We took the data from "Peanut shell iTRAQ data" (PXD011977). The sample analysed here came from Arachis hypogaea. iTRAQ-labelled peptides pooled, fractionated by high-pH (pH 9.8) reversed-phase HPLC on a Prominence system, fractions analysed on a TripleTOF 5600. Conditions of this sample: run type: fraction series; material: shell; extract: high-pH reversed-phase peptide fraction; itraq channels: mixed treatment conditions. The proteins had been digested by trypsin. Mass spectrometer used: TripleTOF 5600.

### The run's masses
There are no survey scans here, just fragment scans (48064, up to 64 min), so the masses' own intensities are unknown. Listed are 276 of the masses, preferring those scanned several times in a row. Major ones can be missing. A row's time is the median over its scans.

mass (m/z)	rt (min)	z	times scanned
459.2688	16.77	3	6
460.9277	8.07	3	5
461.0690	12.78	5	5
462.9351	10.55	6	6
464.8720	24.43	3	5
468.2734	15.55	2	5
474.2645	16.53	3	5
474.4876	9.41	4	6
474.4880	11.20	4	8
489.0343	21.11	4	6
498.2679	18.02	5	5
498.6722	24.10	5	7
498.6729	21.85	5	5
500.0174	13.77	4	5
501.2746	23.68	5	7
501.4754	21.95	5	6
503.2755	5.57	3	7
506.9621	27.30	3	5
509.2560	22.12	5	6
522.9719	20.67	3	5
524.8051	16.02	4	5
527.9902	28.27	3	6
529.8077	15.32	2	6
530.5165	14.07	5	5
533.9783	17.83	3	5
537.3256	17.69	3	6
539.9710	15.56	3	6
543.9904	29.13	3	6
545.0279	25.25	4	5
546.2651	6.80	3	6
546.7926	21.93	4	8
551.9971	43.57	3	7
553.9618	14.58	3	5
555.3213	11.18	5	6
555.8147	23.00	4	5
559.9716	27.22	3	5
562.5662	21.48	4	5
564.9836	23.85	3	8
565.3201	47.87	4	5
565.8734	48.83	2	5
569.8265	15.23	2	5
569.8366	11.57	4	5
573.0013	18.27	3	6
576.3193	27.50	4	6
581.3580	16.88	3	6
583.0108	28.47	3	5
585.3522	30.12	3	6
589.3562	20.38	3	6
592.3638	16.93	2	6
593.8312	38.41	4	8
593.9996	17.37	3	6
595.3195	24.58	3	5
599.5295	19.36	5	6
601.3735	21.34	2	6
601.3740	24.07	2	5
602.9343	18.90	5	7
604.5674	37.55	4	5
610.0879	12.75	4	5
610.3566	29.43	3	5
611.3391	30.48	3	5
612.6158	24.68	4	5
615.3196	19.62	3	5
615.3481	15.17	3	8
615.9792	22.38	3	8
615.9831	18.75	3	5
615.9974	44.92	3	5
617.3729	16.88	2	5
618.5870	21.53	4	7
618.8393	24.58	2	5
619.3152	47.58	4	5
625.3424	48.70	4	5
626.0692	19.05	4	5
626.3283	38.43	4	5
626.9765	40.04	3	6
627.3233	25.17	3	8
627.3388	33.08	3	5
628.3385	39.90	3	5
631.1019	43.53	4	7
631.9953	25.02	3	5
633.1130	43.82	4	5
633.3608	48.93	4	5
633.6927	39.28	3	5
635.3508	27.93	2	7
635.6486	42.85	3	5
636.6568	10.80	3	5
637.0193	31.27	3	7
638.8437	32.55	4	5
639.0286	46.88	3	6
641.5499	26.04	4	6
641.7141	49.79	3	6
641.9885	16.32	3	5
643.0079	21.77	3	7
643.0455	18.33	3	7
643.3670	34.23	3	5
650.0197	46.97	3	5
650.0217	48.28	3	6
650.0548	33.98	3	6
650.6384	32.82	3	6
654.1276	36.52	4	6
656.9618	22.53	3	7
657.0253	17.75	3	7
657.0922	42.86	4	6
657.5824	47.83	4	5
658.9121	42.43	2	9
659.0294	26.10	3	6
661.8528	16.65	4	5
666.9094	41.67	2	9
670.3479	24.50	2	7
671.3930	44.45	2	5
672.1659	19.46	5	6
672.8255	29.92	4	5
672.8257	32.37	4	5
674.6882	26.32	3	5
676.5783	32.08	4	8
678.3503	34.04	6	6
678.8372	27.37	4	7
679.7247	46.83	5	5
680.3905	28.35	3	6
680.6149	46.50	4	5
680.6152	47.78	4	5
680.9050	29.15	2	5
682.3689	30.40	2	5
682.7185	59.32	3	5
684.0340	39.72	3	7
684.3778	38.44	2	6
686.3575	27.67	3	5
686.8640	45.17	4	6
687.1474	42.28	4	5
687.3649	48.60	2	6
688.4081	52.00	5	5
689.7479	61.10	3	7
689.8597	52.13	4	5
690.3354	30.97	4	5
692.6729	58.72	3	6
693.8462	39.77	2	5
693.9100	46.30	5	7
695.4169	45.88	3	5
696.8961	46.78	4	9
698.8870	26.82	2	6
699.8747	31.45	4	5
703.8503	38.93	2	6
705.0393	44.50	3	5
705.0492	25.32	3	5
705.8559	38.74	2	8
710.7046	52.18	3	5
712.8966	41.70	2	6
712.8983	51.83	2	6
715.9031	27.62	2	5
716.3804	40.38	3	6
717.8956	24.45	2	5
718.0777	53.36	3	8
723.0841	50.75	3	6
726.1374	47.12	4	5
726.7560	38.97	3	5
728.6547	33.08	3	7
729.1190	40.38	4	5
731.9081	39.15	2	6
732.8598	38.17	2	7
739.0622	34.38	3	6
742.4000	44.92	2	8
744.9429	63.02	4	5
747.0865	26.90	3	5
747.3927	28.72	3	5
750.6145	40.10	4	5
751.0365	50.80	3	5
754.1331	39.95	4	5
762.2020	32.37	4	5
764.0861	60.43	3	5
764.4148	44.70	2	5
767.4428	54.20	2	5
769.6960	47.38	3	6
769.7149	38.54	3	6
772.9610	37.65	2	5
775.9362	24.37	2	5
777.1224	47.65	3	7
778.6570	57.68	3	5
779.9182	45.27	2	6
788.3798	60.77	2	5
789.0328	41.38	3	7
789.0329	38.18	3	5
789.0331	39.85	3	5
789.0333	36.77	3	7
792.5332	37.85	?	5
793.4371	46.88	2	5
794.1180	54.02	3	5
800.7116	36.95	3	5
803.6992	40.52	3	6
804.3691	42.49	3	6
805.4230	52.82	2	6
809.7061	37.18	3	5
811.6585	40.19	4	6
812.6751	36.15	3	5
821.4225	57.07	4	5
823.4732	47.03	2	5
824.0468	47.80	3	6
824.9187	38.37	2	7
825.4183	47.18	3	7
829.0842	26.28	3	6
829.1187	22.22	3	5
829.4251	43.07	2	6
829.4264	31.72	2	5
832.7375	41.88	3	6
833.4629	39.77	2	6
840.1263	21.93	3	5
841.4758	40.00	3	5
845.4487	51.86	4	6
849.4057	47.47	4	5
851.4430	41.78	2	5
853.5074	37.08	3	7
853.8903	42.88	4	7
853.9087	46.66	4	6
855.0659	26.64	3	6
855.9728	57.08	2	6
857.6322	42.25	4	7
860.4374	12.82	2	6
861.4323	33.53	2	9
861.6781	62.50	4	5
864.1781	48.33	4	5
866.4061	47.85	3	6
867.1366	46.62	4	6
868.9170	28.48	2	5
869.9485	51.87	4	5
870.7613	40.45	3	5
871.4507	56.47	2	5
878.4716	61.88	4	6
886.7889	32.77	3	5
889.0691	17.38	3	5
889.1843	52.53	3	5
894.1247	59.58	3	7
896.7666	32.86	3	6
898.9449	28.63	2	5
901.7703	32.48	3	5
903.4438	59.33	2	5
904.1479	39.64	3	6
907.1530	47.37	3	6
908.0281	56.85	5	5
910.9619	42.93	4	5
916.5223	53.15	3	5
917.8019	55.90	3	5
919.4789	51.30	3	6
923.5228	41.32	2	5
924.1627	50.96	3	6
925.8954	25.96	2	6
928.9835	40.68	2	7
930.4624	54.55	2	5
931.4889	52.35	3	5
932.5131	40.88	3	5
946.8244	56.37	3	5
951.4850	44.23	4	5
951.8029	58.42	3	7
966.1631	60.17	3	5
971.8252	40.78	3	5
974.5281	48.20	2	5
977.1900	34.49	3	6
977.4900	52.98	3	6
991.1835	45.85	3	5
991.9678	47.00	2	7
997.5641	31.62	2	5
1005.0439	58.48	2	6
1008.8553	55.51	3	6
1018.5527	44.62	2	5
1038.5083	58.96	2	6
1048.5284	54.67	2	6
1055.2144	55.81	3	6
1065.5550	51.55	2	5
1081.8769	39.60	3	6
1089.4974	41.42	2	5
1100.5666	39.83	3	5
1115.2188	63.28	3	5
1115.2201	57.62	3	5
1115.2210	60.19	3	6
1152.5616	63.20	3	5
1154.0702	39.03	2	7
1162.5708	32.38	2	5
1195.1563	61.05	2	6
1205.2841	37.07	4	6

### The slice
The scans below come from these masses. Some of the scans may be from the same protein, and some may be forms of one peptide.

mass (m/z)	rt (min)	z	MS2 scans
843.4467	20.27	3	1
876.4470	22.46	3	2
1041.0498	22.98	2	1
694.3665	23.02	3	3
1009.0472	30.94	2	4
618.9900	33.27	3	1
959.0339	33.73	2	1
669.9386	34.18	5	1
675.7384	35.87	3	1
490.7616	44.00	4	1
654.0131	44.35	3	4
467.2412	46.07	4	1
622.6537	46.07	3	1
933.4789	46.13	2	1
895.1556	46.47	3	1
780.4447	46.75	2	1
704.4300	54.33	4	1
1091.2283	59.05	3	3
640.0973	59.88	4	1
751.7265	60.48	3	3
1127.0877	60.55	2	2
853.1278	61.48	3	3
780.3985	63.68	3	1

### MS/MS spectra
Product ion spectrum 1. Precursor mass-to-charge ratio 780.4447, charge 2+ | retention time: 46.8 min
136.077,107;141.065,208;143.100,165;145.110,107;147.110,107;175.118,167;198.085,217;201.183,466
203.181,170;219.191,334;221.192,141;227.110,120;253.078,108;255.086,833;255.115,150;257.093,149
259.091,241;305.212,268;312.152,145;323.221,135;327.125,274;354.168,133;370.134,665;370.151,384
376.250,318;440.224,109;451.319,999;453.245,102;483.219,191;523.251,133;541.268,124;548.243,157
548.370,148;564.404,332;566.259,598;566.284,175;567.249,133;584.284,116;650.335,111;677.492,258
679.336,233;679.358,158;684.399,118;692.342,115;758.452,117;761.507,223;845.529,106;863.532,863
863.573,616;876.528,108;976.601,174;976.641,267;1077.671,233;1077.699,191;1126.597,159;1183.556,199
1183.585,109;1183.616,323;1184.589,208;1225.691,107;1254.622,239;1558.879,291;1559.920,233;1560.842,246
Peak assignments:
451.319,y1 +K[iTRAQ8plex]
564.404,y2 +L
677.492,y3 +I
136.077,immonium Y
305.212,whole tag
Possible peptides:
1. [iTRAQ8plex]-DYGNEILK[iTRAQ8plex] 0.25
From: Transposase MuDR plant domain-containing protein (Ahy_A08g040465, A0A445BZD1), if the peptide is right

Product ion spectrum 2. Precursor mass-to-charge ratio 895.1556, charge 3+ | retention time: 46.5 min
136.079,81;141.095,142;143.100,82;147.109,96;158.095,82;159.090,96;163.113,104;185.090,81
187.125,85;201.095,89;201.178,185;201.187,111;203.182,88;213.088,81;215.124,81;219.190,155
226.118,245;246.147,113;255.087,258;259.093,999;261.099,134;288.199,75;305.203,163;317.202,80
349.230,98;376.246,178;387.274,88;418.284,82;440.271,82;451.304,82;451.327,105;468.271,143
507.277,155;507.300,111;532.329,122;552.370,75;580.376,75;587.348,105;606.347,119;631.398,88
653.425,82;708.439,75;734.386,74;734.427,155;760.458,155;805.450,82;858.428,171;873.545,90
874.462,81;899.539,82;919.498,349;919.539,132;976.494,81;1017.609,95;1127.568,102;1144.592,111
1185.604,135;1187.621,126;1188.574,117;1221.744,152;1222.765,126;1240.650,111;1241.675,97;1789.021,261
Peak assignments: -
Possible peptides: no reliable match

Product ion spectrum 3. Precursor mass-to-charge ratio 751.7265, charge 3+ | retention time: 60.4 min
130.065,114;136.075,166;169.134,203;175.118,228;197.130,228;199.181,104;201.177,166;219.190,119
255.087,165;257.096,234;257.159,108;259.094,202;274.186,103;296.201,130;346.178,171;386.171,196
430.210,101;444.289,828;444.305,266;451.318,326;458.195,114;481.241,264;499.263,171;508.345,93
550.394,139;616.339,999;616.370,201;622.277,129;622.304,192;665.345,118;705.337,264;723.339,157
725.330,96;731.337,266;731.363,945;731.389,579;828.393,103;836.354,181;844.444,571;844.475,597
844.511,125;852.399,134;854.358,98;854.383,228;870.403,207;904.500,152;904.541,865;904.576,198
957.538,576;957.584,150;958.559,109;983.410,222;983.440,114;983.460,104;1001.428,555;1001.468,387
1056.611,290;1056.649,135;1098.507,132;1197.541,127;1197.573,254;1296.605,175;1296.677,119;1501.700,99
Peak assignments:
175.118,y1 +R
274.186,y2 +V
444.289,y4 +GI
616.339,y6 +GD
731.363,y7 +D
844.444,y8 +I
957.538,y9 +L
1056.611,y10 +V
854.383,b7
1001.428,b8 +F
1098.507,b9 +P
1197.573,b10 +V
257.159,y2-NH3
836.354,b7-H2O
983.440,b8-H2O
Possible peptides:
1. MPTFFETFPVVLIDGDGIVR 0.99
From: Photosystem II CP47 reaction center protein (psbB, A0A191UJ98)

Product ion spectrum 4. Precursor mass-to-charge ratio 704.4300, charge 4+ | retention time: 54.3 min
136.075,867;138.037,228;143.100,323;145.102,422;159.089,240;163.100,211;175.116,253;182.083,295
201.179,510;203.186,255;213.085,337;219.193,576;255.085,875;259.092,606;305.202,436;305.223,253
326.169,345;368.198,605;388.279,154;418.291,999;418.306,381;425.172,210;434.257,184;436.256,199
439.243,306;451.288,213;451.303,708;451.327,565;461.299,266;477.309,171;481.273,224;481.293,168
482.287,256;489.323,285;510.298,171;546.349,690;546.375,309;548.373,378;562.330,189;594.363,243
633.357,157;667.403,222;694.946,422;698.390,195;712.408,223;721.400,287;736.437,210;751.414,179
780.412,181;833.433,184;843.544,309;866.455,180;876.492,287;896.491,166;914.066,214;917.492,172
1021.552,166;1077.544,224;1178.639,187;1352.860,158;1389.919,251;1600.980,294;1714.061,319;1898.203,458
Peak assignments:
182.083,y1 +Y
917.492,y9
418.291,b1 +[iTRAQ8plex]-I
546.349,b2 +Q
694.946,b7 2+
1600.980,b9 +PD
1714.061,b10 +I
914.066,b11 2+ +I
1898.203,b12 +A
712.408,b4-H2O
326.169,internal-PDI
481.273,internal-PGVNI
136.075,immonium Y
Possible peptides:
1. [iTRAQ8plex]-IQPSILK[iTRAQ8plex]PDIIAPGVNILAAY 0.75
From: Peptidase S8/S53 domain-containing protein (Ahy_A04g017830, A0A445DC59), if the peptide is right

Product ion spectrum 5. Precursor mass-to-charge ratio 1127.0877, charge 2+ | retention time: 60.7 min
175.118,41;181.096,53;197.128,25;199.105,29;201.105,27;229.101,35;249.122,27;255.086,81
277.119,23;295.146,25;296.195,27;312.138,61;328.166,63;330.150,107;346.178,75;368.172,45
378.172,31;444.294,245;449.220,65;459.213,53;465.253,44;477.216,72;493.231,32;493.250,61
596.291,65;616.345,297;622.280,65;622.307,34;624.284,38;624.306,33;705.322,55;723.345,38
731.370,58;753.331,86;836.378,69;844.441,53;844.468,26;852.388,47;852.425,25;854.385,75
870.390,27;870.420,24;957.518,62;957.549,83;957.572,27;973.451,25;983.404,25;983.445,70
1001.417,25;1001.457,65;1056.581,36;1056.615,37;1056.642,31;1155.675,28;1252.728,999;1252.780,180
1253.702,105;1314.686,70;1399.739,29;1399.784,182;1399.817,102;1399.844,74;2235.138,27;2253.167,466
The same neutral mass as scan 3, at another charge and at about the same time. Recurring here: that scan's b7, y1, y4, y6, y7, y8, y9 and y10.
Peak assignments:
175.118,y1 +R
444.294,y4 +GIV
616.345,y6 +GD
731.370,y7 +D
844.441,y8 +I
957.549,y9 +L
1056.615,y10 +V
1155.675,y11 +V
1252.728,y12 +P
1399.784,y13 +F
229.101,b2 +MP
330.150,b3 +T
477.216,b4 +F
624.284,b5 +F
753.331,b6 +E
854.385,b7 +T
1001.457,b8 +F
312.138,b3-H2O
459.213,b4-H2O
836.378,b7-H2O
983.445,b8-H2O
201.105,a2
449.220,a4
596.291,a5
973.451,a8
2253.167,precursor
197.128,internal-PV
249.122,internal-TF
277.119,internal-FE
295.146,internal-FF
296.195,internal-PVV
328.166,internal-PTF-H2O
346.178,internal-PTF
Possible peptides:
1. MPTFFETFPVVLIDGDGIVR 0.99
From: Photosystem II CP47 reaction center protein (psbB, A0A191UJ98)

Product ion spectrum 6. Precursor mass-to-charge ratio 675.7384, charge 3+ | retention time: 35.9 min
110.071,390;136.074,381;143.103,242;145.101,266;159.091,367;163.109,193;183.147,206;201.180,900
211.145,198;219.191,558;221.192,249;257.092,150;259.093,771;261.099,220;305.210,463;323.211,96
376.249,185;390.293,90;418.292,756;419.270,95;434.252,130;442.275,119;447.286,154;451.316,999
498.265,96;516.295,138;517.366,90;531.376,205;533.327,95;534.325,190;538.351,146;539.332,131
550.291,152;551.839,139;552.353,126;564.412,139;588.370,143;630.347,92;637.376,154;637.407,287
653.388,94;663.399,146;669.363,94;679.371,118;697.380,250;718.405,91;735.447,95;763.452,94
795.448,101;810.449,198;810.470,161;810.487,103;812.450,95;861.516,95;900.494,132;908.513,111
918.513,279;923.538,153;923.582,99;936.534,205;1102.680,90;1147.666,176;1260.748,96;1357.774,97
Peak assignments:
451.316,y1 +K[iTRAQ8plex]
538.351,y2 +S
1102.680,y8
551.839,y8 2+
376.249,b1 +[iTRAQ8plex]-A
447.286,b2 +A
534.325,b3 +S
697.380,b4 +Y
810.470,b5 +I
923.538,b6 +L
679.371,b4-H2O
136.074,immonium Y
305.210,whole tag
Possible peptides:
1. [iTRAQ8plex]-AASYILPPLSGLSK[iTRAQ8plex] 0.80
From: Aberrant root formation protein (Ahy_A06g030502, A0A445CWF7), if the peptide is right

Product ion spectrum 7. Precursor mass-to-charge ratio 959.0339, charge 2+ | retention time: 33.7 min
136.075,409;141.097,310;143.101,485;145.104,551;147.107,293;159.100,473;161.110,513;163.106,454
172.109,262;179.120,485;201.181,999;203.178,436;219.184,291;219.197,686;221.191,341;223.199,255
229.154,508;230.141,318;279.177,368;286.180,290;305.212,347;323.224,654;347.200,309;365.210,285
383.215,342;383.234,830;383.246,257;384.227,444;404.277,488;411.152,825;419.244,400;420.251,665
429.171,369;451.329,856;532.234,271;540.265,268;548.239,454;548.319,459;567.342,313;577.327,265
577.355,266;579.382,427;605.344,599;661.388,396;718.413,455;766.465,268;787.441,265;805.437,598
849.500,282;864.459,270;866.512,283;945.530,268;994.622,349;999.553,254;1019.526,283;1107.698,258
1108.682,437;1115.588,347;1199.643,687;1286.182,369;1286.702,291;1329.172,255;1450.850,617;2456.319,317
Peak assignments:
579.382,y3 +GAK[iTRAQ8plex]
999.553,y7
1199.643,y9 +SL
605.344,b2 +[iTRAQ8plex]-NW
718.413,b3 +I
805.437,b4 +S
787.441,b4-H2O
305.212,whole tag
Possible peptides:
1. [iTRAQ8plex]-NWISLMTTSGAK[iTRAQ8plex] 0.90
From: DNA-directed RNA polymerase subunit (Ahy_A02g007728, A0A445EDP3)

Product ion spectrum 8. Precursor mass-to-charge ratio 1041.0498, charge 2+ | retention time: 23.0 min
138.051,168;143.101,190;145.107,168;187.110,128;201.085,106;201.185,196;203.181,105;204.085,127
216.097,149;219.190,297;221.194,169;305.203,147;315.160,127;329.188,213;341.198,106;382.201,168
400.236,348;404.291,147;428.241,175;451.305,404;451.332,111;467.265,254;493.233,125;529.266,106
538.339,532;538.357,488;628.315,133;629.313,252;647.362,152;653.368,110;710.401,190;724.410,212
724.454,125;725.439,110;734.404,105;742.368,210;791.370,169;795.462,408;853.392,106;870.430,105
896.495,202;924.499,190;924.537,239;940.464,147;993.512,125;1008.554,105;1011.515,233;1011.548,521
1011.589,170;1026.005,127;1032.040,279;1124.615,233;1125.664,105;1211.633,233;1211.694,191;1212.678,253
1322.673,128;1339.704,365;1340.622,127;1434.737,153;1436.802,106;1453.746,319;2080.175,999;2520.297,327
Peak assignments:
538.357,y2 +SK[iTRAQ8plex]
724.410,y3 +W
795.462,y4 +A
924.499,y5 +E
1011.548,y6 +S
1124.615,y7 +L
1211.633,y8 +S
1339.704,y9 +Q
1453.746,y10 +N
187.110,b2 +VS
315.160,b4 +AG
428.241,b5 +L
628.315,b7 +AE
742.368,b8 +N
870.430,b9 +Q
993.512,y6-H2O
1322.673,y9-NH3
853.392,b9-NH3
1340.622,b14-NH3
1032.040,precursor-H2O 2+
216.097,internal-SAG
Possible peptides:
1. VSAGLAENQSLSEAWSK[iTRAQ8plex] 0.99
From: Photosystem II CP47 reaction center protein (psbB, A0A191UJ98)

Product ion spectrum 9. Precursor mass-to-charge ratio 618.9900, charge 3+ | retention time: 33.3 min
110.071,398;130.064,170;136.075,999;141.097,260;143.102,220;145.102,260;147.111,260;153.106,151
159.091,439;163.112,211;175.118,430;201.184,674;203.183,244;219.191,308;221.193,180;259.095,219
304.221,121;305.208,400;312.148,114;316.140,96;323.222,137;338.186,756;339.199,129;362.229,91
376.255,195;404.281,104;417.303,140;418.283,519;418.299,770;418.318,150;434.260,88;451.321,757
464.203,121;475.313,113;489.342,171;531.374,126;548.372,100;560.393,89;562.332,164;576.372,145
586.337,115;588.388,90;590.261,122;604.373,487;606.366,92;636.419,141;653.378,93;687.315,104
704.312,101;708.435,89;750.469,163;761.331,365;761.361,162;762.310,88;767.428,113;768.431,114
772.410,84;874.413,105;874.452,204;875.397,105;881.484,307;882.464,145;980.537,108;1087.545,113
Peak assignments:
175.118,y1 +R
338.186,y2 +Y
590.261,y4 +HD
704.312,y5 +N
761.331,y6 +G
874.413,y7 +L
1087.545,y9 +NV
418.299,b1 +[iTRAQ8plex]-I
604.373,b2 +W
767.428,b3 +Y
881.484,b4 +N
980.537,b5 +V
576.372,a2
110.071,immonium H
136.075,immonium Y
159.091,immonium W
768.431,b3 iso1
Possible peptides:
1. [iTRAQ8plex]-IWYNVLGNHDYR with an M+1 precursor 0.90
From: Purple acid phosphatase (Ahy_B03g061944, A0A444ZSJ4)

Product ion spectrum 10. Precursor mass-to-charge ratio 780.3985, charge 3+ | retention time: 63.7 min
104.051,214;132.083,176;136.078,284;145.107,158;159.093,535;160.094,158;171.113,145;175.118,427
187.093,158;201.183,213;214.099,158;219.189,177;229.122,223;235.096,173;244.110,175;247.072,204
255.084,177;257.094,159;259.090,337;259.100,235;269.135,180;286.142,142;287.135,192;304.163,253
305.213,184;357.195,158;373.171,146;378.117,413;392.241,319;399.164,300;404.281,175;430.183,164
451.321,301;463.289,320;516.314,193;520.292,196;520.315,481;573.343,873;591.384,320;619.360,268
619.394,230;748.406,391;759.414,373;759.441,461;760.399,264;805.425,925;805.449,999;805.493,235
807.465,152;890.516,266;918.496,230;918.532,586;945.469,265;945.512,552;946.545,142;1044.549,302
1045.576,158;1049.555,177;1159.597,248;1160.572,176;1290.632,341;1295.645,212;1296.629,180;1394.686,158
Peak assignments:
175.118,y1 +R
304.163,y2 +E
516.314,y4 +LV
573.343,y5 +G
759.414,y6 +W
945.512,y7 +W
1044.549,y8 +V
1159.597,y9 +D
1290.632,y10 +M
392.241,b1 +[iTRAQ8plex]-S
463.289,b2 +A
619.360,b4 +GV
748.406,b5 +E
805.425,b6 +G
918.532,b7 +I
1049.555,b8 +M
1295.645,b10 +MD
1394.686,b11 +V
287.135,y2-NH3
171.113,internal-GI
378.117,internal-MMD
104.051,immonium M
159.093,immonium W
305.213,whole tag
160.094,immonium W iso1
Possible peptides:
1. [iTRAQ8plex]-SAGVEGIMMDVWWGLVER 0.99
From: Beta-amylase (Ahy_B05g075689, A0A444Z1U4)

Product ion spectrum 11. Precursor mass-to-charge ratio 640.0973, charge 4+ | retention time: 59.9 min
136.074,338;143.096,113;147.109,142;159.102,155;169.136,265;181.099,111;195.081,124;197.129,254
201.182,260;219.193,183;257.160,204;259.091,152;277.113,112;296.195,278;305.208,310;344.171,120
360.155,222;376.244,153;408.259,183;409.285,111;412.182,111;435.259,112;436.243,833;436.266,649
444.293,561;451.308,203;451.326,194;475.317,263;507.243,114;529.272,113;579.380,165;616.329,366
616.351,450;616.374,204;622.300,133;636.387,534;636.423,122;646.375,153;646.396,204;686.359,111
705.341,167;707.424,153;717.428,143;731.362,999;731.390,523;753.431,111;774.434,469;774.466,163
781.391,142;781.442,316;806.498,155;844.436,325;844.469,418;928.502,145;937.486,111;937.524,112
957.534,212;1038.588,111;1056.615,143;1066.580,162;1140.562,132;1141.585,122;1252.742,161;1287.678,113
Compared with scan 5, the neutral mass is about 304.20 Da heavier. The peaks in common include scan 5's y4, y6, y7, y8, y9, y10 and y12. Moved by the same mass: scan 5's b5 to 928.502.
Peak assignments:
444.293,y4
616.351,y6 +GD
731.362,y7 +D
844.436,y8 +I
957.534,y9 +L
1056.615,y10 +V
1252.742,y12 +PV
928.502,b5
257.160,y2-NH3
1038.588,y10-H2O
1140.562,b7-H2O
408.259,a1
409.285,internal-PVVL
Possible peptides:
1. [iTRAQ8plex]-MPTFFETFPVVLIDGDGIVR 0.90
From: Photosystem II CP47 reaction center protein (psbB, A0A191UJ98)

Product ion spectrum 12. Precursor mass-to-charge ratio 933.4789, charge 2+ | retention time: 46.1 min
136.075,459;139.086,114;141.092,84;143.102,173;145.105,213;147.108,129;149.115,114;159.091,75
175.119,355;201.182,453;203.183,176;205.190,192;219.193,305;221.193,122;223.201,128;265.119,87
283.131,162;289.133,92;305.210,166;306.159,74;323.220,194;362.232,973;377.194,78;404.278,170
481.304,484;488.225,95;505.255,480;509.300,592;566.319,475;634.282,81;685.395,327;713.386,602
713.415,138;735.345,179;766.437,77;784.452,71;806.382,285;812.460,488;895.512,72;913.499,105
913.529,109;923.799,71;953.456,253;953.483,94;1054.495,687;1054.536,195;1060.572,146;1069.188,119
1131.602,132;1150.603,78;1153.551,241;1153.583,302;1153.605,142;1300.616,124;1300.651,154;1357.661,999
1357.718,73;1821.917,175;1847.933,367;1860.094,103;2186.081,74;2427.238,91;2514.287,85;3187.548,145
Peak assignments:
175.119,y1 +R
306.159,y2 +M
377.194,y3 +A
505.255,y4 +Q
735.345,y6 +TE
806.382,y7 +A
953.456,y8 +F
1054.495,y9 +T
1153.583,y10 +V
1300.651,y11 +F
1357.661,y12 +G
362.232,b1 +[iTRAQ8plex]-G
509.300,b2 +F
566.319,b3 +G
713.386,b4 +F
812.460,b5 +V
913.499,b6 +T
1060.572,b7 +F
1131.602,b8 +A
289.133,y2-NH3
488.225,y4-NH3
895.512,b6-H2O
481.304,a2
685.395,a4
305.210,whole tag
Possible peptides:
1. [iTRAQ8plex]-GFGFVTFATEQAMR 0.99
From: RRM domain-containing protein (Ahy_A07g036296, A0A445CFS4)

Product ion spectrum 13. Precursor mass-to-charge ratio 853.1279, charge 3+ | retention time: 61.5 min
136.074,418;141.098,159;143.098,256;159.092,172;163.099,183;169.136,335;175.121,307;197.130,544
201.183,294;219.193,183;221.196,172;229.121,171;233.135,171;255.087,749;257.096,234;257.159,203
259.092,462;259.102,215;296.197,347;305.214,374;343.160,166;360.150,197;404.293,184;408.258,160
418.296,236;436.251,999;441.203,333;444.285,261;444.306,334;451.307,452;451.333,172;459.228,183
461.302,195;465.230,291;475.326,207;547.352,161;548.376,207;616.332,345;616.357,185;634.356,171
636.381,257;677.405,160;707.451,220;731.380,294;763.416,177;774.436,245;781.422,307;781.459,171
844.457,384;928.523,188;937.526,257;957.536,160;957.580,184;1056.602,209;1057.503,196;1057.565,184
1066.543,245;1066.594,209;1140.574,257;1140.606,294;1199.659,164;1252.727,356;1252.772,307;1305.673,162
The same neutral mass as scan 11, in a different charge state, but 2 min later. Shared peaks include scan 11's y4, y9, y10 and y12.
Peak assignments:
175.121,y1 +R
444.285,y4 +GIV
616.332,y6 +GD
731.380,y7 +D
844.457,y8 +I
957.536,y9 +L
1056.602,y10 +V
1252.727,y12 +PV
436.251,b1 +[iTRAQ8plex]-M
634.356,b3 +PT
781.422,b4 +F
1305.673,b8
257.159,y2-NH3
763.416,b4-H2O
1140.574,b7-H2O
408.258,a1
296.197,internal-PVV
343.160,internal-GDGI
305.214,whole tag
Possible peptides:
1. [iTRAQ8plex]-MPTFFETFPVVLIDGDGIVR 0.99
From: Photosystem II CP47 reaction center protein (psbB, A0A191UJ98)

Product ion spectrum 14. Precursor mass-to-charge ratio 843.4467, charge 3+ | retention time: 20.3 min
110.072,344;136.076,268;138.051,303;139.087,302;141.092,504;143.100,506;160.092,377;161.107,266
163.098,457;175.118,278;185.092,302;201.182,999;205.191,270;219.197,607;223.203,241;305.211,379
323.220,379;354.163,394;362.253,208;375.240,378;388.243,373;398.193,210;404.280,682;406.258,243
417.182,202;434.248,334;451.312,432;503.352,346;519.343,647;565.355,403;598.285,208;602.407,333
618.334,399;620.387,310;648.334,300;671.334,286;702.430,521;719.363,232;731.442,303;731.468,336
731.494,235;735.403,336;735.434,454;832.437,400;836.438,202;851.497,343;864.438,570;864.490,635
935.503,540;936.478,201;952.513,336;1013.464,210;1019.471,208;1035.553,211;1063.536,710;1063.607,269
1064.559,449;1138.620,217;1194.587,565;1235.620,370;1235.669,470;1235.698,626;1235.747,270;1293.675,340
Peak assignments:
451.312,y1 +K[iTRAQ8plex]
565.355,y2 +N
702.430,y3 +H
952.513,y5 +SY
1138.620,y7 +SV
1235.669,y8 +P
618.334,y8 2+
406.258,b1 +[iTRAQ8plex]-T
519.343,b2 +L
620.387,b3 +T
935.503,b6 +DEA
1194.587,b8 +QM
1293.675,b9 +V
110.072,immonium H
136.076,immonium Y
305.211,whole tag
Possible peptides:
1. [iTRAQ8plex]-TLTDEAQMVPSVSYHNK[iTRAQ8plex] 0.99
From: Peptidase S8/S53 domain-containing protein (Ahy_A04g017830, A0A445DC59)

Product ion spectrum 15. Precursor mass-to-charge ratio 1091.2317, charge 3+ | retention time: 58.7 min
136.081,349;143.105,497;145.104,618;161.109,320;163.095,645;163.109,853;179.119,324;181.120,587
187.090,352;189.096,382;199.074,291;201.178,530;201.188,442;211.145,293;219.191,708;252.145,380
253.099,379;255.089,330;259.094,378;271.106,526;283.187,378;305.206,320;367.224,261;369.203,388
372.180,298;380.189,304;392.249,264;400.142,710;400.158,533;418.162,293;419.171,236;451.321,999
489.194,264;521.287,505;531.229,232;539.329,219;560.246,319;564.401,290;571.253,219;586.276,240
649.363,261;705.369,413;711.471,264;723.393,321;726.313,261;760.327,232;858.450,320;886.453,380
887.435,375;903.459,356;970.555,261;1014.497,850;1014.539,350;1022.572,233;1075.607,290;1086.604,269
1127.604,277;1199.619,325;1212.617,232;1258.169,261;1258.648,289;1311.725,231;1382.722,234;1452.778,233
Peak assignments: -
Possible peptides: unknown

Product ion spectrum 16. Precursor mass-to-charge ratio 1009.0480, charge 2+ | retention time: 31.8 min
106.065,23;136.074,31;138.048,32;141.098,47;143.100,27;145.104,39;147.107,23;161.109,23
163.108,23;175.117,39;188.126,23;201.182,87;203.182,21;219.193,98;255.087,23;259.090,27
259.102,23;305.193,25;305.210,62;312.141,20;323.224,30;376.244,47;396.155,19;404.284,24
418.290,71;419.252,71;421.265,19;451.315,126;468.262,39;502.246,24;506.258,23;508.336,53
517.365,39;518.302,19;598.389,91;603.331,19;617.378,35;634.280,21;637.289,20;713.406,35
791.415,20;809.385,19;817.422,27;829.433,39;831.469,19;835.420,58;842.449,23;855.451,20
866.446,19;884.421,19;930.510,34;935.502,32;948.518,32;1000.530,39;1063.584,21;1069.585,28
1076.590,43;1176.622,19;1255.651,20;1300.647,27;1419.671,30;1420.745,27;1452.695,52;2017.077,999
Peak assignments:
451.315,y1 +K[iTRAQ8plex]
598.389,y2 +F
713.406,y3 +D
842.449,y4 +E
1069.585,y6 +QV
419.252,b1 +[iTRAQ8plex]-N
835.420,b4 +WET
948.518,b5 +I
1419.671,b9
791.415,y10-NH3 2+
817.422,b4-H2O
930.510,b5-H2O
1000.530,precursor-NH3 2+
2017.077,precursor
305.210,whole tag
Possible peptides:
1. [iTRAQ8plex]-NWETIQVEDFK[iTRAQ8plex] 0.85
From: Scarecrow-like protein 14 (Ahy_A03g016734, A0A445E4F5)

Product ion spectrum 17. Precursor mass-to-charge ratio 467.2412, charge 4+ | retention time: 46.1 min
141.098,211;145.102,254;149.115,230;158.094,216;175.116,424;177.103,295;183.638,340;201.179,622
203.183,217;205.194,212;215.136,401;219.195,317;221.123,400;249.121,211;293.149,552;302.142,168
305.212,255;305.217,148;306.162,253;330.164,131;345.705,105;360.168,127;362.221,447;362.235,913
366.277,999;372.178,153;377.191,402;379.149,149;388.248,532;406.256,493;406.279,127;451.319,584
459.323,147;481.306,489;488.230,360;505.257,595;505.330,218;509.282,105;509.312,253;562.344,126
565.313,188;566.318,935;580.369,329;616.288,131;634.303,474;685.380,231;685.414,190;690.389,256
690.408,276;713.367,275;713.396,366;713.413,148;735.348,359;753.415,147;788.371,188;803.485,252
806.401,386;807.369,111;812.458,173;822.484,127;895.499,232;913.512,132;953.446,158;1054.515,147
Same neutral mass as scan 12, at another charge and at about the same time. The peaks in common include that scan's b6, y1, y2, y3, y4, y6, y8 and y9.
Peak assignments:
175.116,y1 +R
306.162,y2 +M
377.191,y3 +A
505.257,y4 +Q
634.303,y5 +E
735.348,y6 +T
953.446,y8 +FA
1054.515,y9 +T
362.235,b1 +[iTRAQ8plex]-G
509.312,b2 +F
566.318,b3 +G
713.396,b4 +F
812.458,b5 +V
913.512,b6 +T
158.094,y1-NH3
360.168,y3-NH3
488.230,y4-NH3
616.288,y5-H2O
788.371,y7-H2O
895.499,b6-H2O
481.306,a2
305.212,whole tag
Possible peptides:
1. [iTRAQ8plex]-GFGFVTFATEQAMR 0.99
From: RRM domain-containing protein (Ahy_A07g036296, A0A445CFS4)

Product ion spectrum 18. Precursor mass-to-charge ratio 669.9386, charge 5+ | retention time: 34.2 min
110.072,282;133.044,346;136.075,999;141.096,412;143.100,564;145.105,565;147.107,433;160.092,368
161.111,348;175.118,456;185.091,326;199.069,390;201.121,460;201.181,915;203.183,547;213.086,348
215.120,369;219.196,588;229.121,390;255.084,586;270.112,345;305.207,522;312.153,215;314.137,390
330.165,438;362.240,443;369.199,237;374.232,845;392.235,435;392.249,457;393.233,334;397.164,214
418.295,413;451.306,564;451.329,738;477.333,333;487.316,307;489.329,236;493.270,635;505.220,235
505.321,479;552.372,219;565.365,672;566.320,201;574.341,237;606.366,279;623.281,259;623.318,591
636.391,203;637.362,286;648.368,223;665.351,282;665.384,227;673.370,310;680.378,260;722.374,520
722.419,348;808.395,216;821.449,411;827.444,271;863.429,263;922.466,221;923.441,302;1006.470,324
Peak assignments: -
Possible peptides: no confident match

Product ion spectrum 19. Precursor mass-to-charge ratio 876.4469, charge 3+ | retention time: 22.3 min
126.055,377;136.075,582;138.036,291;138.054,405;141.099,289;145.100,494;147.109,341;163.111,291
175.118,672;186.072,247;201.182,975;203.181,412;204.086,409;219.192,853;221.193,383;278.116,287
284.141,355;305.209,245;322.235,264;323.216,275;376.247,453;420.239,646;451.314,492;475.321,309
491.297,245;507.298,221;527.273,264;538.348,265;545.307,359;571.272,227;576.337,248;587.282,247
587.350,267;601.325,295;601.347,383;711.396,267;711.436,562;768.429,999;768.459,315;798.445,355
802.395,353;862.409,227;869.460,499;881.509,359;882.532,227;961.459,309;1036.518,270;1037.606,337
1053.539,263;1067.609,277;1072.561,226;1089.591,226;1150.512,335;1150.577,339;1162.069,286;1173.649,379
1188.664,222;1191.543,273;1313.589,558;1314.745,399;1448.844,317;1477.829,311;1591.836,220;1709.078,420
Peak assignments:
175.118,y1 +R
587.282,y4 +PWE
802.395,y6 +SQ
1150.512,y10
1313.589,y11 +Y
420.239,b1 +[iTRAQ8plex]-D
491.297,b3 2+ +K[iTRAQ8plex]E
601.347,b5 2+ +GY
1314.745,b6 +I
1477.829,b7 +Y
1591.836,b9 +GG
869.460,b10-NH3 2+
136.075,immonium Y
Possible peptides:
1. [iTRAQ8plex]-DK[iTRAQ8plex]EGYIYGGYASQPWER 0.99
From: TLDc domain-containing protein (Ahy_A06g028315, A0A445CQS7)

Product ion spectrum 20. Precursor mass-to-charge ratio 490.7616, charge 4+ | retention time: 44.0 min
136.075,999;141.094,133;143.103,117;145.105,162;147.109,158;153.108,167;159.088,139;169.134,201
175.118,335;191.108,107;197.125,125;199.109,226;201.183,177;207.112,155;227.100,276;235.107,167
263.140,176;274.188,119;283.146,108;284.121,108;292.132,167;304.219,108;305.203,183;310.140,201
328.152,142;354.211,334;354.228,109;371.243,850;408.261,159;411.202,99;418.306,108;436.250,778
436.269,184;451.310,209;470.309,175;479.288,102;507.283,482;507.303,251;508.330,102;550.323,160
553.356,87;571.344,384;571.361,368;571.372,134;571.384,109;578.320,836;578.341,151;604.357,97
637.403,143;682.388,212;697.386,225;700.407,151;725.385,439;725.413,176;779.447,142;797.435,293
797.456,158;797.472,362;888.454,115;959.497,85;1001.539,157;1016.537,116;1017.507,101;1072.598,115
Peak assignments:
175.118,y1 +R
274.188,y2 +V
371.243,y3 +P
470.309,y4 +V
571.361,y5 +T
700.407,y6 +E
797.456,y7 +P
1001.539,y9 +GF
1072.598,y10 +A
436.250,b1 +[iTRAQ8plex]-M
507.283,b2 +A
578.320,b3 +A
725.385,b4 +F
888.454,b5 +Y
959.497,b6 +A
1016.537,b7 +G
354.211,y3-NH3
553.356,y5-H2O
682.388,y6-H2O
779.447,y7-H2O
408.261,a1
479.288,a2
550.323,a3
207.112,internal-YA-CO
235.107,internal-YA
292.132,internal-YAG
310.140,internal-PET-H2O
328.152,internal-PET
136.075,immonium Y
Possible peptides:
1. [iTRAQ8plex]-MAAFYAGFPETVPVR 0.99
From: acetyl-CoA C-acyltransferase (PKT, A0A0R4UXQ1)

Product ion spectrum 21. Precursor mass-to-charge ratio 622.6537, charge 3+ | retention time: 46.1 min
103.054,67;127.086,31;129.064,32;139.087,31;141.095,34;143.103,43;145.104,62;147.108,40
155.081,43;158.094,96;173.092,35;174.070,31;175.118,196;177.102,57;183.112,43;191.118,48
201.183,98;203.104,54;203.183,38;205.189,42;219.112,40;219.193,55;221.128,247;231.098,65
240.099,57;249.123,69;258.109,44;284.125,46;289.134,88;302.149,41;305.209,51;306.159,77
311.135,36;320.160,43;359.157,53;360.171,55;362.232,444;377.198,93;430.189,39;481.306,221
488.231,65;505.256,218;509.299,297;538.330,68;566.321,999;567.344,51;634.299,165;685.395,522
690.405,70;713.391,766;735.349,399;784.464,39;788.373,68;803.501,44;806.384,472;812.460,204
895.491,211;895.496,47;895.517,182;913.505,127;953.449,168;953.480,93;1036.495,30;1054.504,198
Same neutral mass as scan 17, at another charge and at about the same time. The peaks in common include scan 17's y1, y2, y3, y4, y5, y6, y8 and y9.
Peak assignments:
175.118,y1 +R
306.159,y2 +M
377.198,y3 +A
505.256,y4 +Q
634.299,y5 +E
735.349,y6 +T
806.384,y7 +A
953.449,y8 +F
1054.504,y9 +T
362.232,b1 +[iTRAQ8plex]-G
509.299,b2 +F
566.321,b3 +G
713.391,b4 +F
812.460,b5 +V
913.505,b6 +T
158.094,y1-NH3
289.134,y2-NH3
360.171,y3-NH3
488.231,y4-NH3
788.373,y7-H2O
1036.495,y9-H2O
895.496,b6-H2O
481.306,a2
538.330,a3
685.395,a4
784.464,a5
155.081,internal-AT-H2O
173.092,internal-AT
191.118,internal-FA-CO
203.104,internal-TE-CO
219.112,internal-FA
221.128,internal-TF-CO
231.098,internal-TE
240.099,internal-EQ-H2O
249.123,internal-TF
258.109,internal-EQ
302.149,internal-TFA-H2O
320.160,internal-TFA
359.157,internal-TEQ
430.189,internal-ATEQ
Possible peptides:
1. [iTRAQ8plex]-GFGFVTFATEQAMR 0.99
From: RRM domain-containing protein (Ahy_A07g036296, A0A445CFS4)

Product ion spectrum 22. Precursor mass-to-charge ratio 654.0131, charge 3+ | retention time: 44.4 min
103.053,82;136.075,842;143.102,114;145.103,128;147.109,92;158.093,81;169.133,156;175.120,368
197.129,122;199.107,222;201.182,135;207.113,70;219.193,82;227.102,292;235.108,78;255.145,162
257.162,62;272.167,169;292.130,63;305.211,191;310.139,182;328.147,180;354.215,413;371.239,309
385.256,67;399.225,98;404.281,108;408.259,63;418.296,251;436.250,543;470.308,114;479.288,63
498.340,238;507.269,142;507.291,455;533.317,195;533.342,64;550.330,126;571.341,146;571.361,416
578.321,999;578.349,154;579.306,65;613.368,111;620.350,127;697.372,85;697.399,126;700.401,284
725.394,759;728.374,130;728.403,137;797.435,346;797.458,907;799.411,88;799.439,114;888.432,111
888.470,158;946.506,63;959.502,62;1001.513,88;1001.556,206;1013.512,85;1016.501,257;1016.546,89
Same neutral mass as scan 20, at another charge and at about the same time. Recurring here: that scan's b6, y1, y3, y4, y5, y6, y7 and y9.
Peak assignments:
175.120,y1 +R
371.239,y3 +PV
470.308,y4 +V
571.361,y5 +T
700.401,y6 +E
797.458,y7 +P
399.225,y7 2+
1001.556,y9 +GF
436.250,b1 +[iTRAQ8plex]-M
507.291,b2 +A
578.321,b3 +A
725.394,b4 +F
888.470,b5 +Y
959.502,b6 +A
1016.501,b7 +G
158.093,y1-NH3
257.162,y2-NH3
354.215,y3-NH3
408.259,a1
479.288,a2
550.330,a3
697.399,a4
169.133,internal-VP-CO
197.129,internal-VP
199.107,internal-PE-CO
207.113,internal-YA-CO
227.102,internal-PE
235.108,internal-YA
292.130,internal-YAG
136.075,immonium Y
305.211,whole tag
Possible peptides:
1. [iTRAQ8plex]-MAAFYAGFPETVPVR 0.99
From: acetyl-CoA C-acyltransferase (PKT, A0A0R4UXQ1)

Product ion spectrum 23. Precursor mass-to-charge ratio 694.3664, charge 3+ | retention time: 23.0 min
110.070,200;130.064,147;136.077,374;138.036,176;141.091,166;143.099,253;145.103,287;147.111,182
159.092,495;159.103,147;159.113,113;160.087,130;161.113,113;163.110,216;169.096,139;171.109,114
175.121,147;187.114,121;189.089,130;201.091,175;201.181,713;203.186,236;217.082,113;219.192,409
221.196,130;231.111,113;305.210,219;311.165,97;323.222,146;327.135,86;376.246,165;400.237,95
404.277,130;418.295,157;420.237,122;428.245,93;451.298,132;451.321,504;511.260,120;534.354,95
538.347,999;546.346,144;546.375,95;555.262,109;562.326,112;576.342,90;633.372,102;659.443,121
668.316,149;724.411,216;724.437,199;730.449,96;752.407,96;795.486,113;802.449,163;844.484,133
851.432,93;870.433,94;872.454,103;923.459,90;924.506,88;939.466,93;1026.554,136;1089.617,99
Same neutral mass as scan 8, in a different charge state and at about the same time. Recurring here: that scan's b5, b9, y2 and y5.
Peak assignments:
451.321,y1 +K[iTRAQ8plex]
538.347,y2 +S
724.437,y3 +W
924.506,y5 +EA
428.245,b5
870.433,b9
169.096,b2-H2O
939.466,b10-H2O
159.113,a2
159.092,immonium W
305.210,whole tag
Possible peptides:
1. VSAGLAENQSLSEAWSK[iTRAQ8plex] 0.85
From: Photosystem II CP47 reaction center protein (psbB, A0A191UJ98)

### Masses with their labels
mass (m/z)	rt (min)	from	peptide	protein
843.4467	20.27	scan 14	[iTRAQ8plex]-TLTDEAQMVPSVSYHNK[iTRAQ8plex]	Peptidase S8/S53 domain-containing protein (A0A445DC59)
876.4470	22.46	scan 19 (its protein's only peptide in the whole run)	[iTRAQ8plex]-DK[iTRAQ8plex]EGYIYGGYASQPWER	TLDc domain-containing protein (A0A445CQS7) (rests on one peptide)
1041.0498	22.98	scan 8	VSAGLAENQSLSEAWSK[iTRAQ8plex]	psbB
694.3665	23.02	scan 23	VSAGLAENQSLSEAWSK[iTRAQ8plex]	psbB
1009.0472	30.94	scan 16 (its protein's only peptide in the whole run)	[iTRAQ8plex]-NWETIQVEDFK[iTRAQ8plex]	Scarecrow-like protein 14 (A0A445E4F5) (rests on one peptide)
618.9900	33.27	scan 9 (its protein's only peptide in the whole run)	[iTRAQ8plex]-IWYNVLGNHDYR with an M+1 precursor	Purple acid phosphatase (A0A444ZSJ4) (rests on one peptide)
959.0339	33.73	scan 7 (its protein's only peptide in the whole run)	[iTRAQ8plex]-NWISLMTTSGAK[iTRAQ8plex]	DNA-directed RNA polymerase subunit (A0A445EDP3) (rests on one peptide)
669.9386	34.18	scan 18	unassigned	-
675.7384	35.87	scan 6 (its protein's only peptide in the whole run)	[iTRAQ8plex]-AASYILPPLSGLSK[iTRAQ8plex] (uncertain)	Aberrant root formation protein (A0A445CWF7), if the peptide is right (rests on one peptide)
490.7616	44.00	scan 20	[iTRAQ8plex]-MAAFYAGFPETVPVR	PKT
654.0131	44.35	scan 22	[iTRAQ8plex]-MAAFYAGFPETVPVR	PKT
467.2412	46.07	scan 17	[iTRAQ8plex]-GFGFVTFATEQAMR	RRM domain-containing protein (A0A445CFS4)
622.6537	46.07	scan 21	[iTRAQ8plex]-GFGFVTFATEQAMR	RRM domain-containing protein (A0A445CFS4)
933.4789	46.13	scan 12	[iTRAQ8plex]-GFGFVTFATEQAMR	RRM domain-containing protein (A0A445CFS4)
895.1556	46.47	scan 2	unassigned	-
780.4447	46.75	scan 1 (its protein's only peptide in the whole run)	[iTRAQ8plex]-DYGNEILK[iTRAQ8plex] (only a guess)	Transposase MuDR plant domain-containing protein (A0A445BZD1), if the peptide is right (rests on one peptide)
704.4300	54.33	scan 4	[iTRAQ8plex]-IQPSILK[iTRAQ8plex]PDIIAPGVNILAAY (uncertain)	Peptidase S8/S53 domain-containing protein (A0A445DC59), if the peptide is right
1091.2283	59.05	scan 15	unassigned	-
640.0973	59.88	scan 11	[iTRAQ8plex]-MPTFFETFPVVLIDGDGIVR	psbB
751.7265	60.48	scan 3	MPTFFETFPVVLIDGDGIVR	psbB
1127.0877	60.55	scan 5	MPTFFETFPVVLIDGDGIVR	psbB
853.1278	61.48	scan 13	[iTRAQ8plex]-MPTFFETFPVVLIDGDGIVR	psbB
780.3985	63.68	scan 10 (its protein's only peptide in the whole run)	[iTRAQ8plex]-SAGVEGIMMDVWWGLVER	Beta-amylase (A0A444Z1U4) (rests on one peptide)

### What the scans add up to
- Scans 3, 5, 8, 11, 13 and 23: 2 peptides of Photosystem II CP47 reaction center protein (psbB, A0A191UJ98). These scans cover residues 288-304 and 359-378 of its 508 residues.